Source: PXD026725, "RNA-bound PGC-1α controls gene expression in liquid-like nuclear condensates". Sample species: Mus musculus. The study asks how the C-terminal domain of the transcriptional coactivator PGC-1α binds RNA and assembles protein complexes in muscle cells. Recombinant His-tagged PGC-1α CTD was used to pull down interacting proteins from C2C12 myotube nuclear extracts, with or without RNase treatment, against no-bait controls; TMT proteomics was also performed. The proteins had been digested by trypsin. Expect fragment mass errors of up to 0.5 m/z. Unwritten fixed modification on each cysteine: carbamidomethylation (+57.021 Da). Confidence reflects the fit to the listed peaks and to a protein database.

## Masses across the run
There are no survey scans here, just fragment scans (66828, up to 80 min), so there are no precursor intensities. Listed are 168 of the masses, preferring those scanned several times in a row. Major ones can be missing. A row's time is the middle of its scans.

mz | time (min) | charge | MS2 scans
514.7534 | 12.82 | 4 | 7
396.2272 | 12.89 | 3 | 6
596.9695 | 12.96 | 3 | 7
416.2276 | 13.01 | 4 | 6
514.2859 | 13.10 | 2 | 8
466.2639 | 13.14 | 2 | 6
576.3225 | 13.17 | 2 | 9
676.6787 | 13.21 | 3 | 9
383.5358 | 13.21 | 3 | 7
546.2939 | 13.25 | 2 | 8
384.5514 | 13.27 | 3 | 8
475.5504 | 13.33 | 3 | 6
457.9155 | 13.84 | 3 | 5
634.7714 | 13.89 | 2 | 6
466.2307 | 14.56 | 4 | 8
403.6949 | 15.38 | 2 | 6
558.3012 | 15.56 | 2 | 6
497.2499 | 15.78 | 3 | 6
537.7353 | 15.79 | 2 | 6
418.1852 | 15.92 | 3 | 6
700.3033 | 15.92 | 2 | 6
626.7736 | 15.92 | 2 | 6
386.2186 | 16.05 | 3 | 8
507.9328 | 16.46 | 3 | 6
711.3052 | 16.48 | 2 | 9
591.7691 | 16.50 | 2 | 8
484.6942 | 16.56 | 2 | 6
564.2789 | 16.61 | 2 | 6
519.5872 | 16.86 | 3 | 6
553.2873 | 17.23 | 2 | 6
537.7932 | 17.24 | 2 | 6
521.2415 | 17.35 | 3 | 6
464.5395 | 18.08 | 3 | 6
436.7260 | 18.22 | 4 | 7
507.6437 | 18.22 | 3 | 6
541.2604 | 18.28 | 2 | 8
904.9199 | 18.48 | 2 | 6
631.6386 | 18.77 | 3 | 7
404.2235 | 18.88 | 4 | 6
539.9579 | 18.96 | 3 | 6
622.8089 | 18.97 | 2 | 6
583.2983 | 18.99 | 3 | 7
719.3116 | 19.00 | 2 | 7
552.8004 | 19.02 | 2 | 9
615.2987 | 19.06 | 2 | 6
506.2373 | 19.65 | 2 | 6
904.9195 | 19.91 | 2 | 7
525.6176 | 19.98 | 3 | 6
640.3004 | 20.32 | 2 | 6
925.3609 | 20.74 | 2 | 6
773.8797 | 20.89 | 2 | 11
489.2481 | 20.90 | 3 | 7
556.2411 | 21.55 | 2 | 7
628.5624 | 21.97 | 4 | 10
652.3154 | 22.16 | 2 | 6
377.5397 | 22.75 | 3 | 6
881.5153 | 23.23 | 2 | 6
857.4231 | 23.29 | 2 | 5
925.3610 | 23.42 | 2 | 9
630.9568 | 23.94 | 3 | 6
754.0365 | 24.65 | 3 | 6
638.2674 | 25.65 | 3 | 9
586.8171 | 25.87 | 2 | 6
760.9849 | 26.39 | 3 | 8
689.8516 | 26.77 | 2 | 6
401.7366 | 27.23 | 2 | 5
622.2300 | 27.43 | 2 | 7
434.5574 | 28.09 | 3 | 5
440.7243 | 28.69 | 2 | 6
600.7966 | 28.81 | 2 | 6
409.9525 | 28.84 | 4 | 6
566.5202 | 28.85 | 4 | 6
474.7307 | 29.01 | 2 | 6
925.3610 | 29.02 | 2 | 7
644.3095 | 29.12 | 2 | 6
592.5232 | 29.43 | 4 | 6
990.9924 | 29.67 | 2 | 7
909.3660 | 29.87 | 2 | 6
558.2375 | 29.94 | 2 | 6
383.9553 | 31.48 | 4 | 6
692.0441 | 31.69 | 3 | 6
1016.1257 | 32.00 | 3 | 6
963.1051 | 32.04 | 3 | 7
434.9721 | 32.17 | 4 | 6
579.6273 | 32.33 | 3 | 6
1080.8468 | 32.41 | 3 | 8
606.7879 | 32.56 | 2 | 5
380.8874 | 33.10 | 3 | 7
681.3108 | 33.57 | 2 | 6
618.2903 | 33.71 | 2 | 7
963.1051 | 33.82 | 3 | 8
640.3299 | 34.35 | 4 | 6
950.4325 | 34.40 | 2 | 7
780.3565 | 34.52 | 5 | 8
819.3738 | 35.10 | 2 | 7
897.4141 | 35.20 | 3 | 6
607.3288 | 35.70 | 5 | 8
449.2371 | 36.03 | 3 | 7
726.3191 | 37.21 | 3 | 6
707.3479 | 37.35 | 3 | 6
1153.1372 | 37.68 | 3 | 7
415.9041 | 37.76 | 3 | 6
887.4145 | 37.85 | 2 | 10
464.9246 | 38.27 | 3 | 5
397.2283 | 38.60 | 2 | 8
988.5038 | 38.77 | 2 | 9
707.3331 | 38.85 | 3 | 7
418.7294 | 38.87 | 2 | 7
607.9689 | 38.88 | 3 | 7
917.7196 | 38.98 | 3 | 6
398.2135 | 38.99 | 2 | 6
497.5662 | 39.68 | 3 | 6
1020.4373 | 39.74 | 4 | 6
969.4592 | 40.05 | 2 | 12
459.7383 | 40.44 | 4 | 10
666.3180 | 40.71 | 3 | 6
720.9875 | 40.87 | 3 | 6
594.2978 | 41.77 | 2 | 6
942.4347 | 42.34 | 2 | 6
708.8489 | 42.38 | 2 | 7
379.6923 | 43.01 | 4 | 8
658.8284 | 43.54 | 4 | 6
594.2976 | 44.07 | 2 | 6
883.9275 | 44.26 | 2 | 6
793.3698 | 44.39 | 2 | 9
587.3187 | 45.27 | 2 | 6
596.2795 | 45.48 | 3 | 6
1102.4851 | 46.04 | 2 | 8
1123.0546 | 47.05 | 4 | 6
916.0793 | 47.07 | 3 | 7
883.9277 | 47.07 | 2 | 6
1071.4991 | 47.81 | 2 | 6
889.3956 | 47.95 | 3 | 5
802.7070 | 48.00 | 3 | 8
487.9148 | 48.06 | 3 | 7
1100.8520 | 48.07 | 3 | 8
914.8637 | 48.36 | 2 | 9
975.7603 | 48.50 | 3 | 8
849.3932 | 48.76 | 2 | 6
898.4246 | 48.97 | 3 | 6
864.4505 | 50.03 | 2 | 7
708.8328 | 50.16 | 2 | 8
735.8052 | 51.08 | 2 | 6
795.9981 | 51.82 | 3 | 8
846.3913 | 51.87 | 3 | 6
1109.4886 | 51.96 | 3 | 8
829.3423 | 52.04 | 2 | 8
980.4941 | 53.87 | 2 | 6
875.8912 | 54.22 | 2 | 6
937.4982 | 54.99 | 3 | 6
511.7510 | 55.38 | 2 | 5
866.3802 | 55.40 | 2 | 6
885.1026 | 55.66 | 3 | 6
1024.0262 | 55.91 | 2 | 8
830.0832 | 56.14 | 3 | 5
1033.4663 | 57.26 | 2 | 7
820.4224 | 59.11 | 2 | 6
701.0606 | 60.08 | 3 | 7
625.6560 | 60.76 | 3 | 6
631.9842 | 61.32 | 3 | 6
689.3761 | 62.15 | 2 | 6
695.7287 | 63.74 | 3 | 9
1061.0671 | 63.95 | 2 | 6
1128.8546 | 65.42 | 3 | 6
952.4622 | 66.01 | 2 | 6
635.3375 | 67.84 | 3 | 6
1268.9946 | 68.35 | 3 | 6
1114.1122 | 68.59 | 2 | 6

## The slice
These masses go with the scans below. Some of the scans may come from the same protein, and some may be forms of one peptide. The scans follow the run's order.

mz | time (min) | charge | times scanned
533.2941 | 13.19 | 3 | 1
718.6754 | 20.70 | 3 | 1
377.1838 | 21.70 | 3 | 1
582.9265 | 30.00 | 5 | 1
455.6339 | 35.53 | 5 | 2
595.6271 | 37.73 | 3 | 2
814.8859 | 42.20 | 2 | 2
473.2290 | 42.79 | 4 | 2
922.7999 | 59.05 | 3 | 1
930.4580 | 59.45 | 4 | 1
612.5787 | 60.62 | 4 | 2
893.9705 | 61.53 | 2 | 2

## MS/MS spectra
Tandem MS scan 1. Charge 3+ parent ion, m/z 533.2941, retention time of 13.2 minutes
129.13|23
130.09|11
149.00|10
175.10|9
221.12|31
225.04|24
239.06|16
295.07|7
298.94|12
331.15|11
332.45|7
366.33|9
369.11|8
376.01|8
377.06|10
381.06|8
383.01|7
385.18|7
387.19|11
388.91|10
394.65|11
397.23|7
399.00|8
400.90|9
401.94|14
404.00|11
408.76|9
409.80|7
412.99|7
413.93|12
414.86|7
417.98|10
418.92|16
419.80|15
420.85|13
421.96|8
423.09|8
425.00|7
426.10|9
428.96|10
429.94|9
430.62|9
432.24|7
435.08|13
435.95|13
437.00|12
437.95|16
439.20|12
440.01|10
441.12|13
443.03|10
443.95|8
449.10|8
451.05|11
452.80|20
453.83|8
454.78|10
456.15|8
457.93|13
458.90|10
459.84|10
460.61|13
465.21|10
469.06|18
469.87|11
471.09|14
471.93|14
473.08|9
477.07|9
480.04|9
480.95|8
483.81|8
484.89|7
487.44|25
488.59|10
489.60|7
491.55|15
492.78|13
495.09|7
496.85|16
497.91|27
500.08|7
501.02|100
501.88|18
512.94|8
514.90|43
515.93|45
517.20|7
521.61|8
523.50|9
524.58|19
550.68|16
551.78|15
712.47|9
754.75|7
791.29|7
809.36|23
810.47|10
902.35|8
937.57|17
Fragment ions: no ion series assigned
ID: no peptide assigned

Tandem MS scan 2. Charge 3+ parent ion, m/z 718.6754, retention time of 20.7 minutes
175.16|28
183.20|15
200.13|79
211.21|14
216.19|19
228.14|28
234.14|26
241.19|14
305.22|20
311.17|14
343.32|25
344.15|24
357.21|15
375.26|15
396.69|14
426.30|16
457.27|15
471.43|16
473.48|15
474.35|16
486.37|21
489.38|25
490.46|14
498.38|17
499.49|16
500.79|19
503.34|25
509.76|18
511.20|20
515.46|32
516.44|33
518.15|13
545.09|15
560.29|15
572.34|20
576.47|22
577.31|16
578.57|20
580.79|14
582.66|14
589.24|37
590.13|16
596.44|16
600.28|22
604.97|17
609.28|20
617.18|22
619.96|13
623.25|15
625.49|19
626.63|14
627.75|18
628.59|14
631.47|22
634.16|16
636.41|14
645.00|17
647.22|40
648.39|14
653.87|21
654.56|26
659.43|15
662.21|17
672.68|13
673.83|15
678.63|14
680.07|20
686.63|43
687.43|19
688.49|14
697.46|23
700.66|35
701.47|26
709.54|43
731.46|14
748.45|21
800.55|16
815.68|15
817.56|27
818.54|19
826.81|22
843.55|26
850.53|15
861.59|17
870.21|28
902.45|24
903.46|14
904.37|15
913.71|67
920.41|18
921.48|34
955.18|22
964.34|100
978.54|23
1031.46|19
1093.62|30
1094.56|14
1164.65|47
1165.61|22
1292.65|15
Fragment ions: 964.34 (y18^2+); 200.13 (a2); 913.71 (y17^2+); 1164.65 (y11); 647.22 (y12^2+); 589.24 (b11^2+); 1093.62 (y10); 175.16 (y1); 870.21 (y16^2+); 228.14 (b2); 489.38 (y4); 503.34 (b5); 697.46 (y13^2+); 978.54 (y9); 1165.61 (y11 isotope); 576.47 (y5); 748.45 (y7); 1292.65 (y12); 211.21 (b2-17); 1094.56 (y10 isotope); 731.46 (y7-17)
ID: NLTSSEETKADETTASGKER
Certainty: 99%

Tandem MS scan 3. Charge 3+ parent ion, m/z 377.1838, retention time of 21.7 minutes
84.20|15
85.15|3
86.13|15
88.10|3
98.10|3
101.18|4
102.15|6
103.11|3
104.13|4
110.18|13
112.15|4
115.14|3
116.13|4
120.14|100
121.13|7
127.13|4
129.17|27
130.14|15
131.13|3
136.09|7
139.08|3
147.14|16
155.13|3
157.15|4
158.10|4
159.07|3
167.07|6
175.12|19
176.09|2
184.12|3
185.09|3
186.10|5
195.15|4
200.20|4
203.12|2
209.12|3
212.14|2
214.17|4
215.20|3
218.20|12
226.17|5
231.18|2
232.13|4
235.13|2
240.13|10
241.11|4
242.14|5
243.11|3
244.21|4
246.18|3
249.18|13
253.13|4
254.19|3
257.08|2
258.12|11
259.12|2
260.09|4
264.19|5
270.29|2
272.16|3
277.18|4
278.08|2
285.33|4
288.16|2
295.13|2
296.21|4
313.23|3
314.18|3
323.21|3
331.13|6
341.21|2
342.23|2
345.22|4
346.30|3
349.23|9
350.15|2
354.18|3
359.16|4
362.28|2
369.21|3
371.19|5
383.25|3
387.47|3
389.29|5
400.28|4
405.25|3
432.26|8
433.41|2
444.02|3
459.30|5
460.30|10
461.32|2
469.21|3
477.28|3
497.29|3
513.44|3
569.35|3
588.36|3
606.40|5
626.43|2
Fragment ions: no ion series assigned
ID: none found

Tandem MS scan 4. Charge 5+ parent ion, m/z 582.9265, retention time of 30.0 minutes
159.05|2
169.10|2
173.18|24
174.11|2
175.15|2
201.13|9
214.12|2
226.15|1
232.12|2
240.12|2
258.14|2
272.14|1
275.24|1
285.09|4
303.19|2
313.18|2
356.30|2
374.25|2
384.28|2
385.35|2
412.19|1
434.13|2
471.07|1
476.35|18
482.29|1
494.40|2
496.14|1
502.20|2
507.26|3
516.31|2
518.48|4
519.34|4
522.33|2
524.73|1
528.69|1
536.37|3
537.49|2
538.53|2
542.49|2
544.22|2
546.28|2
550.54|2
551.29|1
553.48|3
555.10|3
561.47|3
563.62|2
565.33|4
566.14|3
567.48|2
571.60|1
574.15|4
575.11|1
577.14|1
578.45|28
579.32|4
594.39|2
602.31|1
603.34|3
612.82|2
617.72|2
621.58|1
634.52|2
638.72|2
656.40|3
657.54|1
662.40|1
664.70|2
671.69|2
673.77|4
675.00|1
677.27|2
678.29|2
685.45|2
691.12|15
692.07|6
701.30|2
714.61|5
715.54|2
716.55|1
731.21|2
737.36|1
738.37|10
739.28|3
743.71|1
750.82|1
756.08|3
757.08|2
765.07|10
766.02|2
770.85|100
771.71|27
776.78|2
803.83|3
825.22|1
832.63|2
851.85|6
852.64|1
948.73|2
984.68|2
Fragment ions: 770.85 (b15^2+); 201.13 (b4^2+); 175.15 (y1)
ID: AIKSKNQSPTIQVSGIQLMIFWAPPR
Certainty: 90%

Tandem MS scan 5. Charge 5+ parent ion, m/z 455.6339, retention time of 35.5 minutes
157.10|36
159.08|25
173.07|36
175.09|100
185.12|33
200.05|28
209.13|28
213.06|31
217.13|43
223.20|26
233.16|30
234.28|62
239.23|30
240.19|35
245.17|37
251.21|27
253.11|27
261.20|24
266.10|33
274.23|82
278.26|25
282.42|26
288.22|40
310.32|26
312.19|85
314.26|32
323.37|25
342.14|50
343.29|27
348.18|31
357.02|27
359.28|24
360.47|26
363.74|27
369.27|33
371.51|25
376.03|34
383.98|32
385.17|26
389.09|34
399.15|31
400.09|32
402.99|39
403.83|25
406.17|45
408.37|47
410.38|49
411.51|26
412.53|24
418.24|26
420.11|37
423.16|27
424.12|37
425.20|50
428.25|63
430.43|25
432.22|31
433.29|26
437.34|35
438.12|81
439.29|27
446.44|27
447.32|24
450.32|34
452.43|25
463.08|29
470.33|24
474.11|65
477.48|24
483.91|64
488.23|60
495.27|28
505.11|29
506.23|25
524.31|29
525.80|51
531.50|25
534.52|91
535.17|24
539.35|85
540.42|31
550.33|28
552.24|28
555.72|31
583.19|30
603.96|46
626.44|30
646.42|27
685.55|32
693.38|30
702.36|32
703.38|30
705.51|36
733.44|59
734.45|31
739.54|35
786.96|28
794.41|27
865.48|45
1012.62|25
Fragment ions: 175.09 (y1); 539.35 (y4); 312.19 (y2); 425.20 (y3); 603.96 (y9^2+); 865.48 (y6); 705.51 (b13^2+); 702.36 (y5); 540.42 (y4 isotope); 786.96 (b14^2+); 1012.62 (y7); 535.17 (y13^3+ or b10^2+)
ID: KQKTDASTAHPPFYYNIHR
Certainty: 99%

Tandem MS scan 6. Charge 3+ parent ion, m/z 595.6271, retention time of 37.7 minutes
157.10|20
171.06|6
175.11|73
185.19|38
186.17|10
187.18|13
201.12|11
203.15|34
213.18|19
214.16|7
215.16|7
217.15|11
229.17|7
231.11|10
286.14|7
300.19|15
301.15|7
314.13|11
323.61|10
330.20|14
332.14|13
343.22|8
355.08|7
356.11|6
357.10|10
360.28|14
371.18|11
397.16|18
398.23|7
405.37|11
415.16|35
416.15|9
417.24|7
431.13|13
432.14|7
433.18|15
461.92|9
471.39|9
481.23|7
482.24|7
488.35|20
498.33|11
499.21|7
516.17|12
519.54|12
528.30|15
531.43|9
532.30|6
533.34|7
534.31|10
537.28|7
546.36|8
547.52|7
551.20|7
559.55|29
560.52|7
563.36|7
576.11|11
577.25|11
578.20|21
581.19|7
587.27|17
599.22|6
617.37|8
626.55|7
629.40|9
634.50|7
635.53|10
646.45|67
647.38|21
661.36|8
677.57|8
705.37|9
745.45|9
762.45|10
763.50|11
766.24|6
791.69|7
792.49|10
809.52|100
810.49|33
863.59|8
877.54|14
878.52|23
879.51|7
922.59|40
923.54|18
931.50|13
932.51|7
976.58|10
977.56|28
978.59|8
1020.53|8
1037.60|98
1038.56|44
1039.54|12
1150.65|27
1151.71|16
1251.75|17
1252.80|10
Fragment ions: 809.52 (y7); 1037.60 (y9); 175.11 (y1); 646.45 (y6); 1038.56 (y9 isotope); 922.59 (y8); 185.19 (b2-18); 415.16 (b4-18); 203.15 (b2); 810.49 (y7 isotope); 1150.65 (y10); 647.38 (y6 isotope); 488.35 (y4); 923.54 (y8 isotope); 1251.75 (y11); 1151.71 (y10 isotope); 300.19 (b3-18); 433.18 (b4); 360.28 (y3); 519.54 (y9^2+); 576.11 (y10^2+); 1252.80 (y11 isotope); 534.31 (b5); 976.58 (b9); 629.40 (y6-17); 461.92 (y8^2+); 416.15 (b4-18 isotope); 617.37 (b6-18 or y11-18^2+); 1020.53 (y9-17); 626.55 (y11^2+)
ID: TTDDTTIDIYSAQGKR
Certainty: 99%

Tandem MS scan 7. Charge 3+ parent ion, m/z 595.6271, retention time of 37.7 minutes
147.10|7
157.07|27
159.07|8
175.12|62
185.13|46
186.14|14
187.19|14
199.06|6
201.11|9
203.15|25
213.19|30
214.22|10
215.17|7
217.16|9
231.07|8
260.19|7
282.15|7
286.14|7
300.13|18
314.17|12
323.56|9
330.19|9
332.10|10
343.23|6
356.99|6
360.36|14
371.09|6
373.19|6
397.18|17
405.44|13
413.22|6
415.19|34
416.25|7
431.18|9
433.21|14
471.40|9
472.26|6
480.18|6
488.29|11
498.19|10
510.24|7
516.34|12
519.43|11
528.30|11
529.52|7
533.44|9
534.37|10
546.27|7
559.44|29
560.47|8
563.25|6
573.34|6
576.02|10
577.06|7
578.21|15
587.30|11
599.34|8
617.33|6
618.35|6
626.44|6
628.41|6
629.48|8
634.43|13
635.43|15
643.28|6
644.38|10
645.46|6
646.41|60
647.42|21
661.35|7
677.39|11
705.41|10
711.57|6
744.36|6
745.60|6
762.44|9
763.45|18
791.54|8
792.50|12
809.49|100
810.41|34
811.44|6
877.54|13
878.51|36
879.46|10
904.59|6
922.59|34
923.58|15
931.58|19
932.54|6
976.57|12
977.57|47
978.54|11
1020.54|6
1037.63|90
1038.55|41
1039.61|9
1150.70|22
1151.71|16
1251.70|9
Same precursor as scan 6 and at about the same time. The peaks in common include that scan's y7, y8, y9, y9^2+, y10, y10^2+, y11 and y11^2+.
Fragment ions: 809.49 (y7); 1037.63 (y9); 175.12 (y1); 646.41 (y6); 185.13 (b2-18); 1038.55 (y9 isotope); 415.19 (b4-18); 922.59 (y8); 810.41 (y7 isotope); 559.44 (y5); 203.15 (b2); 1150.70 (y10); 647.42 (y6 isotope); 300.13 (b3-18); 1151.71 (y10 isotope); 923.58 (y8 isotope); 635.43 (b6); 360.36 (y3); 433.21 (b4); 405.44 (y7^2+); 976.57 (b9); 516.34 (b5-18); 488.29 (y4); 519.43 (y9^2+); 576.02 (y10^2+); 534.37 (b5); 1251.70 (y11); 560.47 (y5 isotope); 629.48 (y6-17); 791.54 (y7-18); 416.25 (b4-18 isotope); 626.44 (y11^2+); 343.23 (y3-17); 1020.54 (y9-17); 628.41 (y6-18); 904.59 (y8-18)
ID: TTDDTTIDIYSAQGKR
Certainty: 99%

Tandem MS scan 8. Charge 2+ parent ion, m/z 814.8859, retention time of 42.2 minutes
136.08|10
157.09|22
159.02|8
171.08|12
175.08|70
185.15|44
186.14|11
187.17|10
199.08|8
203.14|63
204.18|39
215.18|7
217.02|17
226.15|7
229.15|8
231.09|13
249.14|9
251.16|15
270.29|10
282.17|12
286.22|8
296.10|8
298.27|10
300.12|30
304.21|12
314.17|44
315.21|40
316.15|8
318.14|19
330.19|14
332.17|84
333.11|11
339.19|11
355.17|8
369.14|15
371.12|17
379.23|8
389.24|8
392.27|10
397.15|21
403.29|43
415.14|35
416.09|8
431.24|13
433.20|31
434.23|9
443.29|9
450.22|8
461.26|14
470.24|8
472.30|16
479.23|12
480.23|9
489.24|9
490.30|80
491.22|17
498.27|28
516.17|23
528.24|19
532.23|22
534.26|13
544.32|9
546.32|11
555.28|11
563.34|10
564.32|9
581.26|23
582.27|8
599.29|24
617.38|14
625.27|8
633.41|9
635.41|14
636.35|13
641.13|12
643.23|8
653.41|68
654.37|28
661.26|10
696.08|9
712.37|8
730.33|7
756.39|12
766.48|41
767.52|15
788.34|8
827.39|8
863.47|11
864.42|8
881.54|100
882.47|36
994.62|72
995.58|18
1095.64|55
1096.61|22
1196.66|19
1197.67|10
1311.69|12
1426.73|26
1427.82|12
Against scan 6, this peptide measures about 156.10 Da lighter. Recurring here: scan 6's b2, b4 and b5. Shifted by that mass: that scan's y4 to 332.17 (y3 here), y6 to 490.30 (y5 here), y7 to 653.41 (y6 here), y8 to 766.48 (y7 here), y9 to 881.54 (y8 here).
Fragment ions: 881.54 (y8); 332.17 (y3); 490.30 (y5); 994.62 (y9); 175.08 (a2); 653.41 (y6); 203.14 (b2); 1095.64 (y10); 185.15 (b2-18); 314.17 (y3-18); 403.29 (y4); 766.48 (y7); 882.47 (y8 isotope); 415.14 (b4-18); 433.20 (b4); 300.12 (b3-18); 654.37 (y6 isotope); 1426.73 (y13); 516.17 (b5-18); 1096.61 (y10 isotope); 318.14 (b3); 1196.66 (y11); 995.58 (y9 isotope); 491.22 (y5 isotope); 472.30 (y5-18); 767.52 (y7 isotope); 635.41 (y6-18 or b6); 617.38 (b6-18); 534.26 (b5); 1427.82 (y13 isotope); 1311.69 (y12); 863.47 (b8 or y8-18); 136.08 (Y immonium); 1197.67 (y11 isotope); 434.23 (b4 isotope); 416.09 (b4-18 isotope); 730.33 (b7-18)
ID: TTDDTTIDIYSAQGK
Certainty: 99%

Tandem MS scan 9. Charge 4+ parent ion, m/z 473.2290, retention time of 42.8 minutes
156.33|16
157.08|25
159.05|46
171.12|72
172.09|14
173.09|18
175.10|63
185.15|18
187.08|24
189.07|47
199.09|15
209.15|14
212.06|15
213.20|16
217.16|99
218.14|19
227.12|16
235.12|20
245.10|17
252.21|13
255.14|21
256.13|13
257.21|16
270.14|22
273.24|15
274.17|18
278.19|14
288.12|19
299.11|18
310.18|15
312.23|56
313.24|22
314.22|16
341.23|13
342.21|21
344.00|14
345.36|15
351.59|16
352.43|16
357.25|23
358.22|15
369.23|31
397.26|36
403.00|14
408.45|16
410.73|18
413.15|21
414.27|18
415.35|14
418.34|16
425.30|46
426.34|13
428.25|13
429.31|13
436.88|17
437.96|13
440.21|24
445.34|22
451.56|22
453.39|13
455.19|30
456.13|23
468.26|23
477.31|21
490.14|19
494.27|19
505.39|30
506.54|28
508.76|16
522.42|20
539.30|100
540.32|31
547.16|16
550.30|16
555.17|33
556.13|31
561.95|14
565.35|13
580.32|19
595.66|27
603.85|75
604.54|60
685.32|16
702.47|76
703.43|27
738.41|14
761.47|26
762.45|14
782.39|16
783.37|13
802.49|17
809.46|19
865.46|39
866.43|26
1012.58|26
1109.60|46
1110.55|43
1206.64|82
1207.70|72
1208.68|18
Relative to scan 5, the neutral mass is about 384.25 Da lighter. Recurring here: that scan's y1, y2, y3, y4, y5, y6, y7 and y9^2+.
Fragment ions: 539.30 (y4); 217.16 (b2); 1206.64 (y9); 702.47 (y5); 603.85 (y9^2+); 1207.70 (y9 isotope); 175.10 (y1); 312.23 (y2); 189.07 (a2); 425.30 (y3); 1109.60 (y8); 865.46 (y6); 555.17 (y8^2+); 540.32 (y4 isotope); 703.43 (y5 isotope); 866.43 (y6 isotope); 1012.58 (y7); 270.14 (b3-18 or y4^2+); 288.12 (b3); 213.20 (y3^2+); 199.09 (b2-18); 426.34 (y3 isotope)
ID: TDASTAHPPFYYNIHR
Certainty: 99%

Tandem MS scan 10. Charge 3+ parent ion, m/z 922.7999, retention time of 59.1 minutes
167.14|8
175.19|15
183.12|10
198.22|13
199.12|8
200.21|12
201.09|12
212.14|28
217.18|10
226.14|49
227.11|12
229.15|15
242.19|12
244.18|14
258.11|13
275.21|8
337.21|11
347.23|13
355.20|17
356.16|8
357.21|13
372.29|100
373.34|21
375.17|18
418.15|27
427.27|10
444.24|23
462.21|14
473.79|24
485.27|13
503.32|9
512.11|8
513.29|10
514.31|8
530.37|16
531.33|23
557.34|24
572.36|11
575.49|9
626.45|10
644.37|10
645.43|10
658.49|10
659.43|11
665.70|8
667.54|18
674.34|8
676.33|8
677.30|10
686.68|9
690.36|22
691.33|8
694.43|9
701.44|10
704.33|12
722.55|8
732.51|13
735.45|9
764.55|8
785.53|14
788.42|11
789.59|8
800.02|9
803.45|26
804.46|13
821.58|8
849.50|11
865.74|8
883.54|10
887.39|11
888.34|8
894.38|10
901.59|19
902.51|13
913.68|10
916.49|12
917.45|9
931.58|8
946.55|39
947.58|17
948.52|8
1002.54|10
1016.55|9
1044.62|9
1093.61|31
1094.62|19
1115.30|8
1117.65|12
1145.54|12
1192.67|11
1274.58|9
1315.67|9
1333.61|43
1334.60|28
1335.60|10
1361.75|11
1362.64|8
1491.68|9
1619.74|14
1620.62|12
Fragment ions: 372.29 (y3); 1333.61 (b12); 946.55 (y8); 1093.61 (y9); 1334.60 (b12 isotope); 418.15 (b4); 473.79 (y8^2+); 531.33 (b5); 373.34 (y3 isotope); 901.59 (b8); 1094.62 (y9 isotope); 667.54 (b12^2+); 947.58 (y8 isotope); 355.20 (y3-17); 175.19 (b2); 485.27 (y4); 902.51 (b8 isotope); 1117.65 (b10); 572.36 (y5); 849.50 (y7); 1192.67 (y10); 1002.54 (b9); 644.37 (b6); 513.29 (b5-18); 658.49 (b12-18^2+); 1016.55 (b18^2+); 735.45 (y6); 503.32 (a5); 1315.67 (b12-18); 275.21 (y2)
ID: SSNEILKETDTDIQVFPNYSIPQK
Certainty: 99%

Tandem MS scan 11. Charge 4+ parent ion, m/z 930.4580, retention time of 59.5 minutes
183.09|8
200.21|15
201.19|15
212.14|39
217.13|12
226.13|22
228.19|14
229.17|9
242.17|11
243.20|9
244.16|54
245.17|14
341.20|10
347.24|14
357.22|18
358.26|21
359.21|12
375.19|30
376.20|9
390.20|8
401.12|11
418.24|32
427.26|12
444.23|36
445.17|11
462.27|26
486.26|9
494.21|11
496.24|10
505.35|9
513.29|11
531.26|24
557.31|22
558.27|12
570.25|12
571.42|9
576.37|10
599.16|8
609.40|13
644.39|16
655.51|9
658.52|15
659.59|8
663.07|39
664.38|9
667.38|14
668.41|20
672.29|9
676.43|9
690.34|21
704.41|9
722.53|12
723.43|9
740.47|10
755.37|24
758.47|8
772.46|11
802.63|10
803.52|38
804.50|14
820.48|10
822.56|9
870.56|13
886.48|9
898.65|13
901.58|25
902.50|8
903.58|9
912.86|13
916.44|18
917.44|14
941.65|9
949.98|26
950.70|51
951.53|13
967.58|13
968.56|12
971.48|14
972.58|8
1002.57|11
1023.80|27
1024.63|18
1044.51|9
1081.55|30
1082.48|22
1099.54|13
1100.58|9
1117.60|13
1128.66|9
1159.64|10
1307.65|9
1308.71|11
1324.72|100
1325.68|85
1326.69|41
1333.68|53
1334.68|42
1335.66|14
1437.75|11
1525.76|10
Compared with scan 10, the neutral mass is about 952.43 Da heavier. Shared peaks include scan 10's b4, b5, b6, b9, b10, b12 and b12^2+. Shifted by that mass, divided by the ion's charge: that scan's y3 to 1324.72 (y11 here), y4 to 1437.75 (y12 here), y8^2+ to 949.98 (y16^2+ here).
Fragment ions: 1324.72 (y11); 1325.68 (y11 isotope); 244.16 (y2); 1333.68 (b12); 1334.68 (b12 isotope); 663.07 (y11^2+); 418.24 (b4); 1081.55 (y9-18); 1023.80 (y17^2+); 949.98 (y16^2+); 901.58 (b8 or y15^2+); 755.37 (y6); 531.26 (b5); 1082.48 (y9-18 isotope); 358.26 (y3); 668.41 (y5); 644.39 (b6); 667.38 (b12^2+); 971.48 (y8); 1117.60 (b10); 870.56 (y7); 1099.54 (y9); 772.46 (b7); 513.29 (b5-18); 1002.57 (b9); 1437.75 (y12); 341.20 (y3-17); 1307.65 (y11-17); 505.35 (y4); 486.26 (y8^2+); 390.20 (a4); 972.58 (y8 isotope)
ID: SSNEILKETDTDIQVFPNYSIPQKTDSYFNPK
Certainty: 99%

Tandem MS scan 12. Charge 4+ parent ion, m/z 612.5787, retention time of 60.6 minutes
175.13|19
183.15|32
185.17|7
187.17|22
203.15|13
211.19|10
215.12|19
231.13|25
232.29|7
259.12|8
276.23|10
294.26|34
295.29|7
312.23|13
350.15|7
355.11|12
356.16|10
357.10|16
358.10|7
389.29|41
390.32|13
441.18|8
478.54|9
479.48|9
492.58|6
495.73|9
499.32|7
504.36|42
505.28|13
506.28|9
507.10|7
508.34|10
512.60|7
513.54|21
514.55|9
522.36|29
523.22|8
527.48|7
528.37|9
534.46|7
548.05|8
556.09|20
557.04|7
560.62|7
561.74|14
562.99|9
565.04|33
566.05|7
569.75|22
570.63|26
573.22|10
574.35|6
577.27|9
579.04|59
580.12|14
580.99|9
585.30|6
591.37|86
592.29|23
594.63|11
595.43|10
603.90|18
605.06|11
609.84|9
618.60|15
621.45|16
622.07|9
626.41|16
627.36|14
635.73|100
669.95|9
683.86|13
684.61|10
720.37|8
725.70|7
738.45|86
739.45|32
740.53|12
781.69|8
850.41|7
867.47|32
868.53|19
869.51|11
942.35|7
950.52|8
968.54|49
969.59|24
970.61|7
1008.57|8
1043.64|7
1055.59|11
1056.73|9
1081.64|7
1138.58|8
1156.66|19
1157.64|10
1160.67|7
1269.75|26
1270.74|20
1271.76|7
Fragment ions: 635.73 (b12^2+); 738.45 (y6); 591.37 (y5); 579.04 (b11^2+); 968.54 (y8); 504.36 (y4); 389.29 (y3); 739.45 (y6 isotope); 867.47 (y7); 522.36 (b10^2+); 1269.75 (b12); 969.59 (y8 isotope); 592.29 (y5 isotope); 187.17 (a2); 1270.74 (b12 isotope); 175.13 (y1); 215.12 (b2); 1156.66 (b11); 868.53 (y7 isotope); 626.41 (b12-18^2+); 505.28 (y4 isotope); 390.32 (y3 isotope); 683.86 (b13^2+); 1157.64 (b11 isotope); 276.23 (y2); 259.12 (y2-17); 950.52 (y8-18); 720.37 (y6-18); 1138.58 (b11-18); 1043.64 (b10); 1081.64 (y9); 850.41 (y7-17); 1160.67 (y10-18)
ID: LTGNFKHASSILPITEFSDITR
Certainty: 99%

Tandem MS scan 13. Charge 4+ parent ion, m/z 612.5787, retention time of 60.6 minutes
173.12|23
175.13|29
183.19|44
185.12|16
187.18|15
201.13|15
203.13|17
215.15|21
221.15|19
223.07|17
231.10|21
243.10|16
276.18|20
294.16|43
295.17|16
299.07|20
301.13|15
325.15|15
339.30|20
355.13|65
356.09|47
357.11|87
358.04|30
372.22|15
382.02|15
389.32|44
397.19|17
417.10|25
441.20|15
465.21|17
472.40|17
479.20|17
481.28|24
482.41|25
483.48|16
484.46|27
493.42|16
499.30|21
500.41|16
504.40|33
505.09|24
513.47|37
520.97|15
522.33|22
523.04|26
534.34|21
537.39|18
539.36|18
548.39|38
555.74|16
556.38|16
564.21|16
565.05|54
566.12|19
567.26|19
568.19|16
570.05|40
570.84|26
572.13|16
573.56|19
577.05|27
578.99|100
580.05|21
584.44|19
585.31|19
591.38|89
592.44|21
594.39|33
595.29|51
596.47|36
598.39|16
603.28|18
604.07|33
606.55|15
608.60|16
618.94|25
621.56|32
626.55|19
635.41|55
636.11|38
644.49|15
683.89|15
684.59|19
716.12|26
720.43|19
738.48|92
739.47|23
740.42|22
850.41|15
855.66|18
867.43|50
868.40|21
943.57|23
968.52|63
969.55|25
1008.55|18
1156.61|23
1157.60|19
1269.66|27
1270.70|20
The same precursor as scan 12 and at about the same time. Recurring here: that scan's y1, y2, y3, y4, y5, y6, y7 and y8.
Fragment ions: 578.99 (b11^2+); 738.48 (y6); 591.38 (y5); 968.52 (y8); 635.41 (b12^2+); 867.43 (y7); 389.32 (y3); 504.40 (y4); 175.13 (y1); 1269.66 (b12); 969.55 (y8 isotope); 739.47 (y6 isotope); 1156.61 (b11); 868.40 (y7 isotope); 592.44 (y5 isotope); 215.15 (b2); 276.18 (y2); 1270.70 (b12 isotope); 626.55 (b12-18^2+); 1157.60 (b11 isotope); 855.66 (b16^2+); 187.18 (a2); 850.41 (y7-17); 683.89 (b13^2+)
ID: LTGNFKHASSILPITEFSDITR
Certainty: 99%

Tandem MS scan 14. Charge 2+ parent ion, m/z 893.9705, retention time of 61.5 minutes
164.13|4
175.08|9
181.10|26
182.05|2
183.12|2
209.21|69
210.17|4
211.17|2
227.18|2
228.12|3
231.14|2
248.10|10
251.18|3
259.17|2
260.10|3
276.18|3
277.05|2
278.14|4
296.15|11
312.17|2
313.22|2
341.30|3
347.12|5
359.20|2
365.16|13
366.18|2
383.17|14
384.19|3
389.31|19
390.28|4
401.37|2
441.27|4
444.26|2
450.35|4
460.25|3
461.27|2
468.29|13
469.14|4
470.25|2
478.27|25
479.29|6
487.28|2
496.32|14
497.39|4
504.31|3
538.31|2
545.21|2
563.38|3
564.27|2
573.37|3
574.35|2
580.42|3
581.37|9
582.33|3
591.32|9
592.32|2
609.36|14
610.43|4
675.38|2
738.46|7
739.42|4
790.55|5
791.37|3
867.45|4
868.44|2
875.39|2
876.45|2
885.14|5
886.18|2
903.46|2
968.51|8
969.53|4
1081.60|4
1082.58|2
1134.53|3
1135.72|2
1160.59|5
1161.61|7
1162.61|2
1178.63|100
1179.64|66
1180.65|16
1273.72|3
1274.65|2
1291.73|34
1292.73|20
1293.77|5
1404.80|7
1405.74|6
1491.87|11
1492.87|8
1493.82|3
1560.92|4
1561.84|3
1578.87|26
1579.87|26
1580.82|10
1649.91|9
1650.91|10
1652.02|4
Compared with scan 12, this peptide measures about 660.36 Da lighter. The peaks in common include that scan's y1, y2, y3, y4, y6, y7, y8 and y9. Shifted by that mass: that scan's b10 to 383.17 (b4 here), b11 to 496.32 (b5 here), b12 to 609.36 (b6 here).
Fragment ions: 1178.63 (y10); 209.21 (b2); 1179.64 (y10 isotope); 1291.73 (y11); 181.10 (a2); 1578.87 (y14); 1579.87 (y14 isotope); 478.27 (b5-18); 1292.73 (y11 isotope); 389.31 (y3); 496.32 (b5); 383.17 (b4); 609.36 (b6); 468.29 (a5); 365.16 (b4-18); 296.15 (b3); 1491.87 (y13); 1650.91 (y15 isotope); 175.08 (y1); 591.32 (y5 or b6-18); 1649.91 (y15); 581.37 (a6); 968.51 (y8); 1492.87 (y13 isotope); 738.46 (y6); 1161.61 (y10-17); 1404.80 (y12); 1405.74 (y12 isotope); 885.14 (precursor-18^2+); 1160.59 (y10-18); 390.28 (y3 isotope); 497.39 (b5 isotope); 1560.92 (y14-18); 278.14 (b3-18); 969.53 (y8 isotope); 1081.60 (y9); 610.43 (b6 isotope); 867.45 (y7); 739.42 (y6 isotope); 573.37 (y5-18); 384.19 (b4 isotope); 276.18 (y2); 504.31 (y4); 1273.72 (y11-18); 259.17 (y2-17); 1082.58 (y9 isotope); 868.44 (y7 isotope); 1162.61 (y10-17 isotope); 487.28 (y4-17)
ID: HASSILPITEFSDITR
Certainty: 99%

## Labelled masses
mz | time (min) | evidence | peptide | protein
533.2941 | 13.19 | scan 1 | unknown | -
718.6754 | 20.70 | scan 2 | NLTSSEETKADETTASGKER | Cux1
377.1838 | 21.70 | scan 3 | unknown | -
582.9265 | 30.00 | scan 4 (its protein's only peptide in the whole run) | AIKSKNQSPTIQVSGIQLMIFWAPPR | Uncharacterized protein (Q3TNR5) (rests on one peptide)
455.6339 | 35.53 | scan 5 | KQKTDASTAHPPFYYNIHR | Trmt1l
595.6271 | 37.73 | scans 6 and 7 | TTDDTTIDIYSAQGKR | Trmt1l
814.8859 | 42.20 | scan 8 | TTDDTTIDIYSAQGK | Trmt1l
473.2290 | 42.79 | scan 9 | TDASTAHPPFYYNIHR | Trmt1l
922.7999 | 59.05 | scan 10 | SSNEILKETDTDIQVFPNYSIPQK | Trmt1l
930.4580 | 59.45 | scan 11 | SSNEILKETDTDIQVFPNYSIPQKTDSYFNPK | Trmt1l
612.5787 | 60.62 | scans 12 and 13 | LTGNFKHASSILPITEFSDITR | Tmpo
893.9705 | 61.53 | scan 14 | HASSILPITEFSDITR | Tmpo

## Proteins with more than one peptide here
- Scans 5, 6, 7, 8, 9, 10 and 11: 6 peptides of tRNA (guanine(27)-N(2))-dimethyltransferase (Trmt1l, A2RSY6). These scans cover residues 221-252, 590-605 and 617-635 of its 728 residues.
- Scans 12, 13 and 14: 2 peptides of Lamina-associated polypeptide 2, isoforms beta/delta/epsilon/gamma (Tmpo, Q61029). These scans cover residues 297-318 of its 452 residues.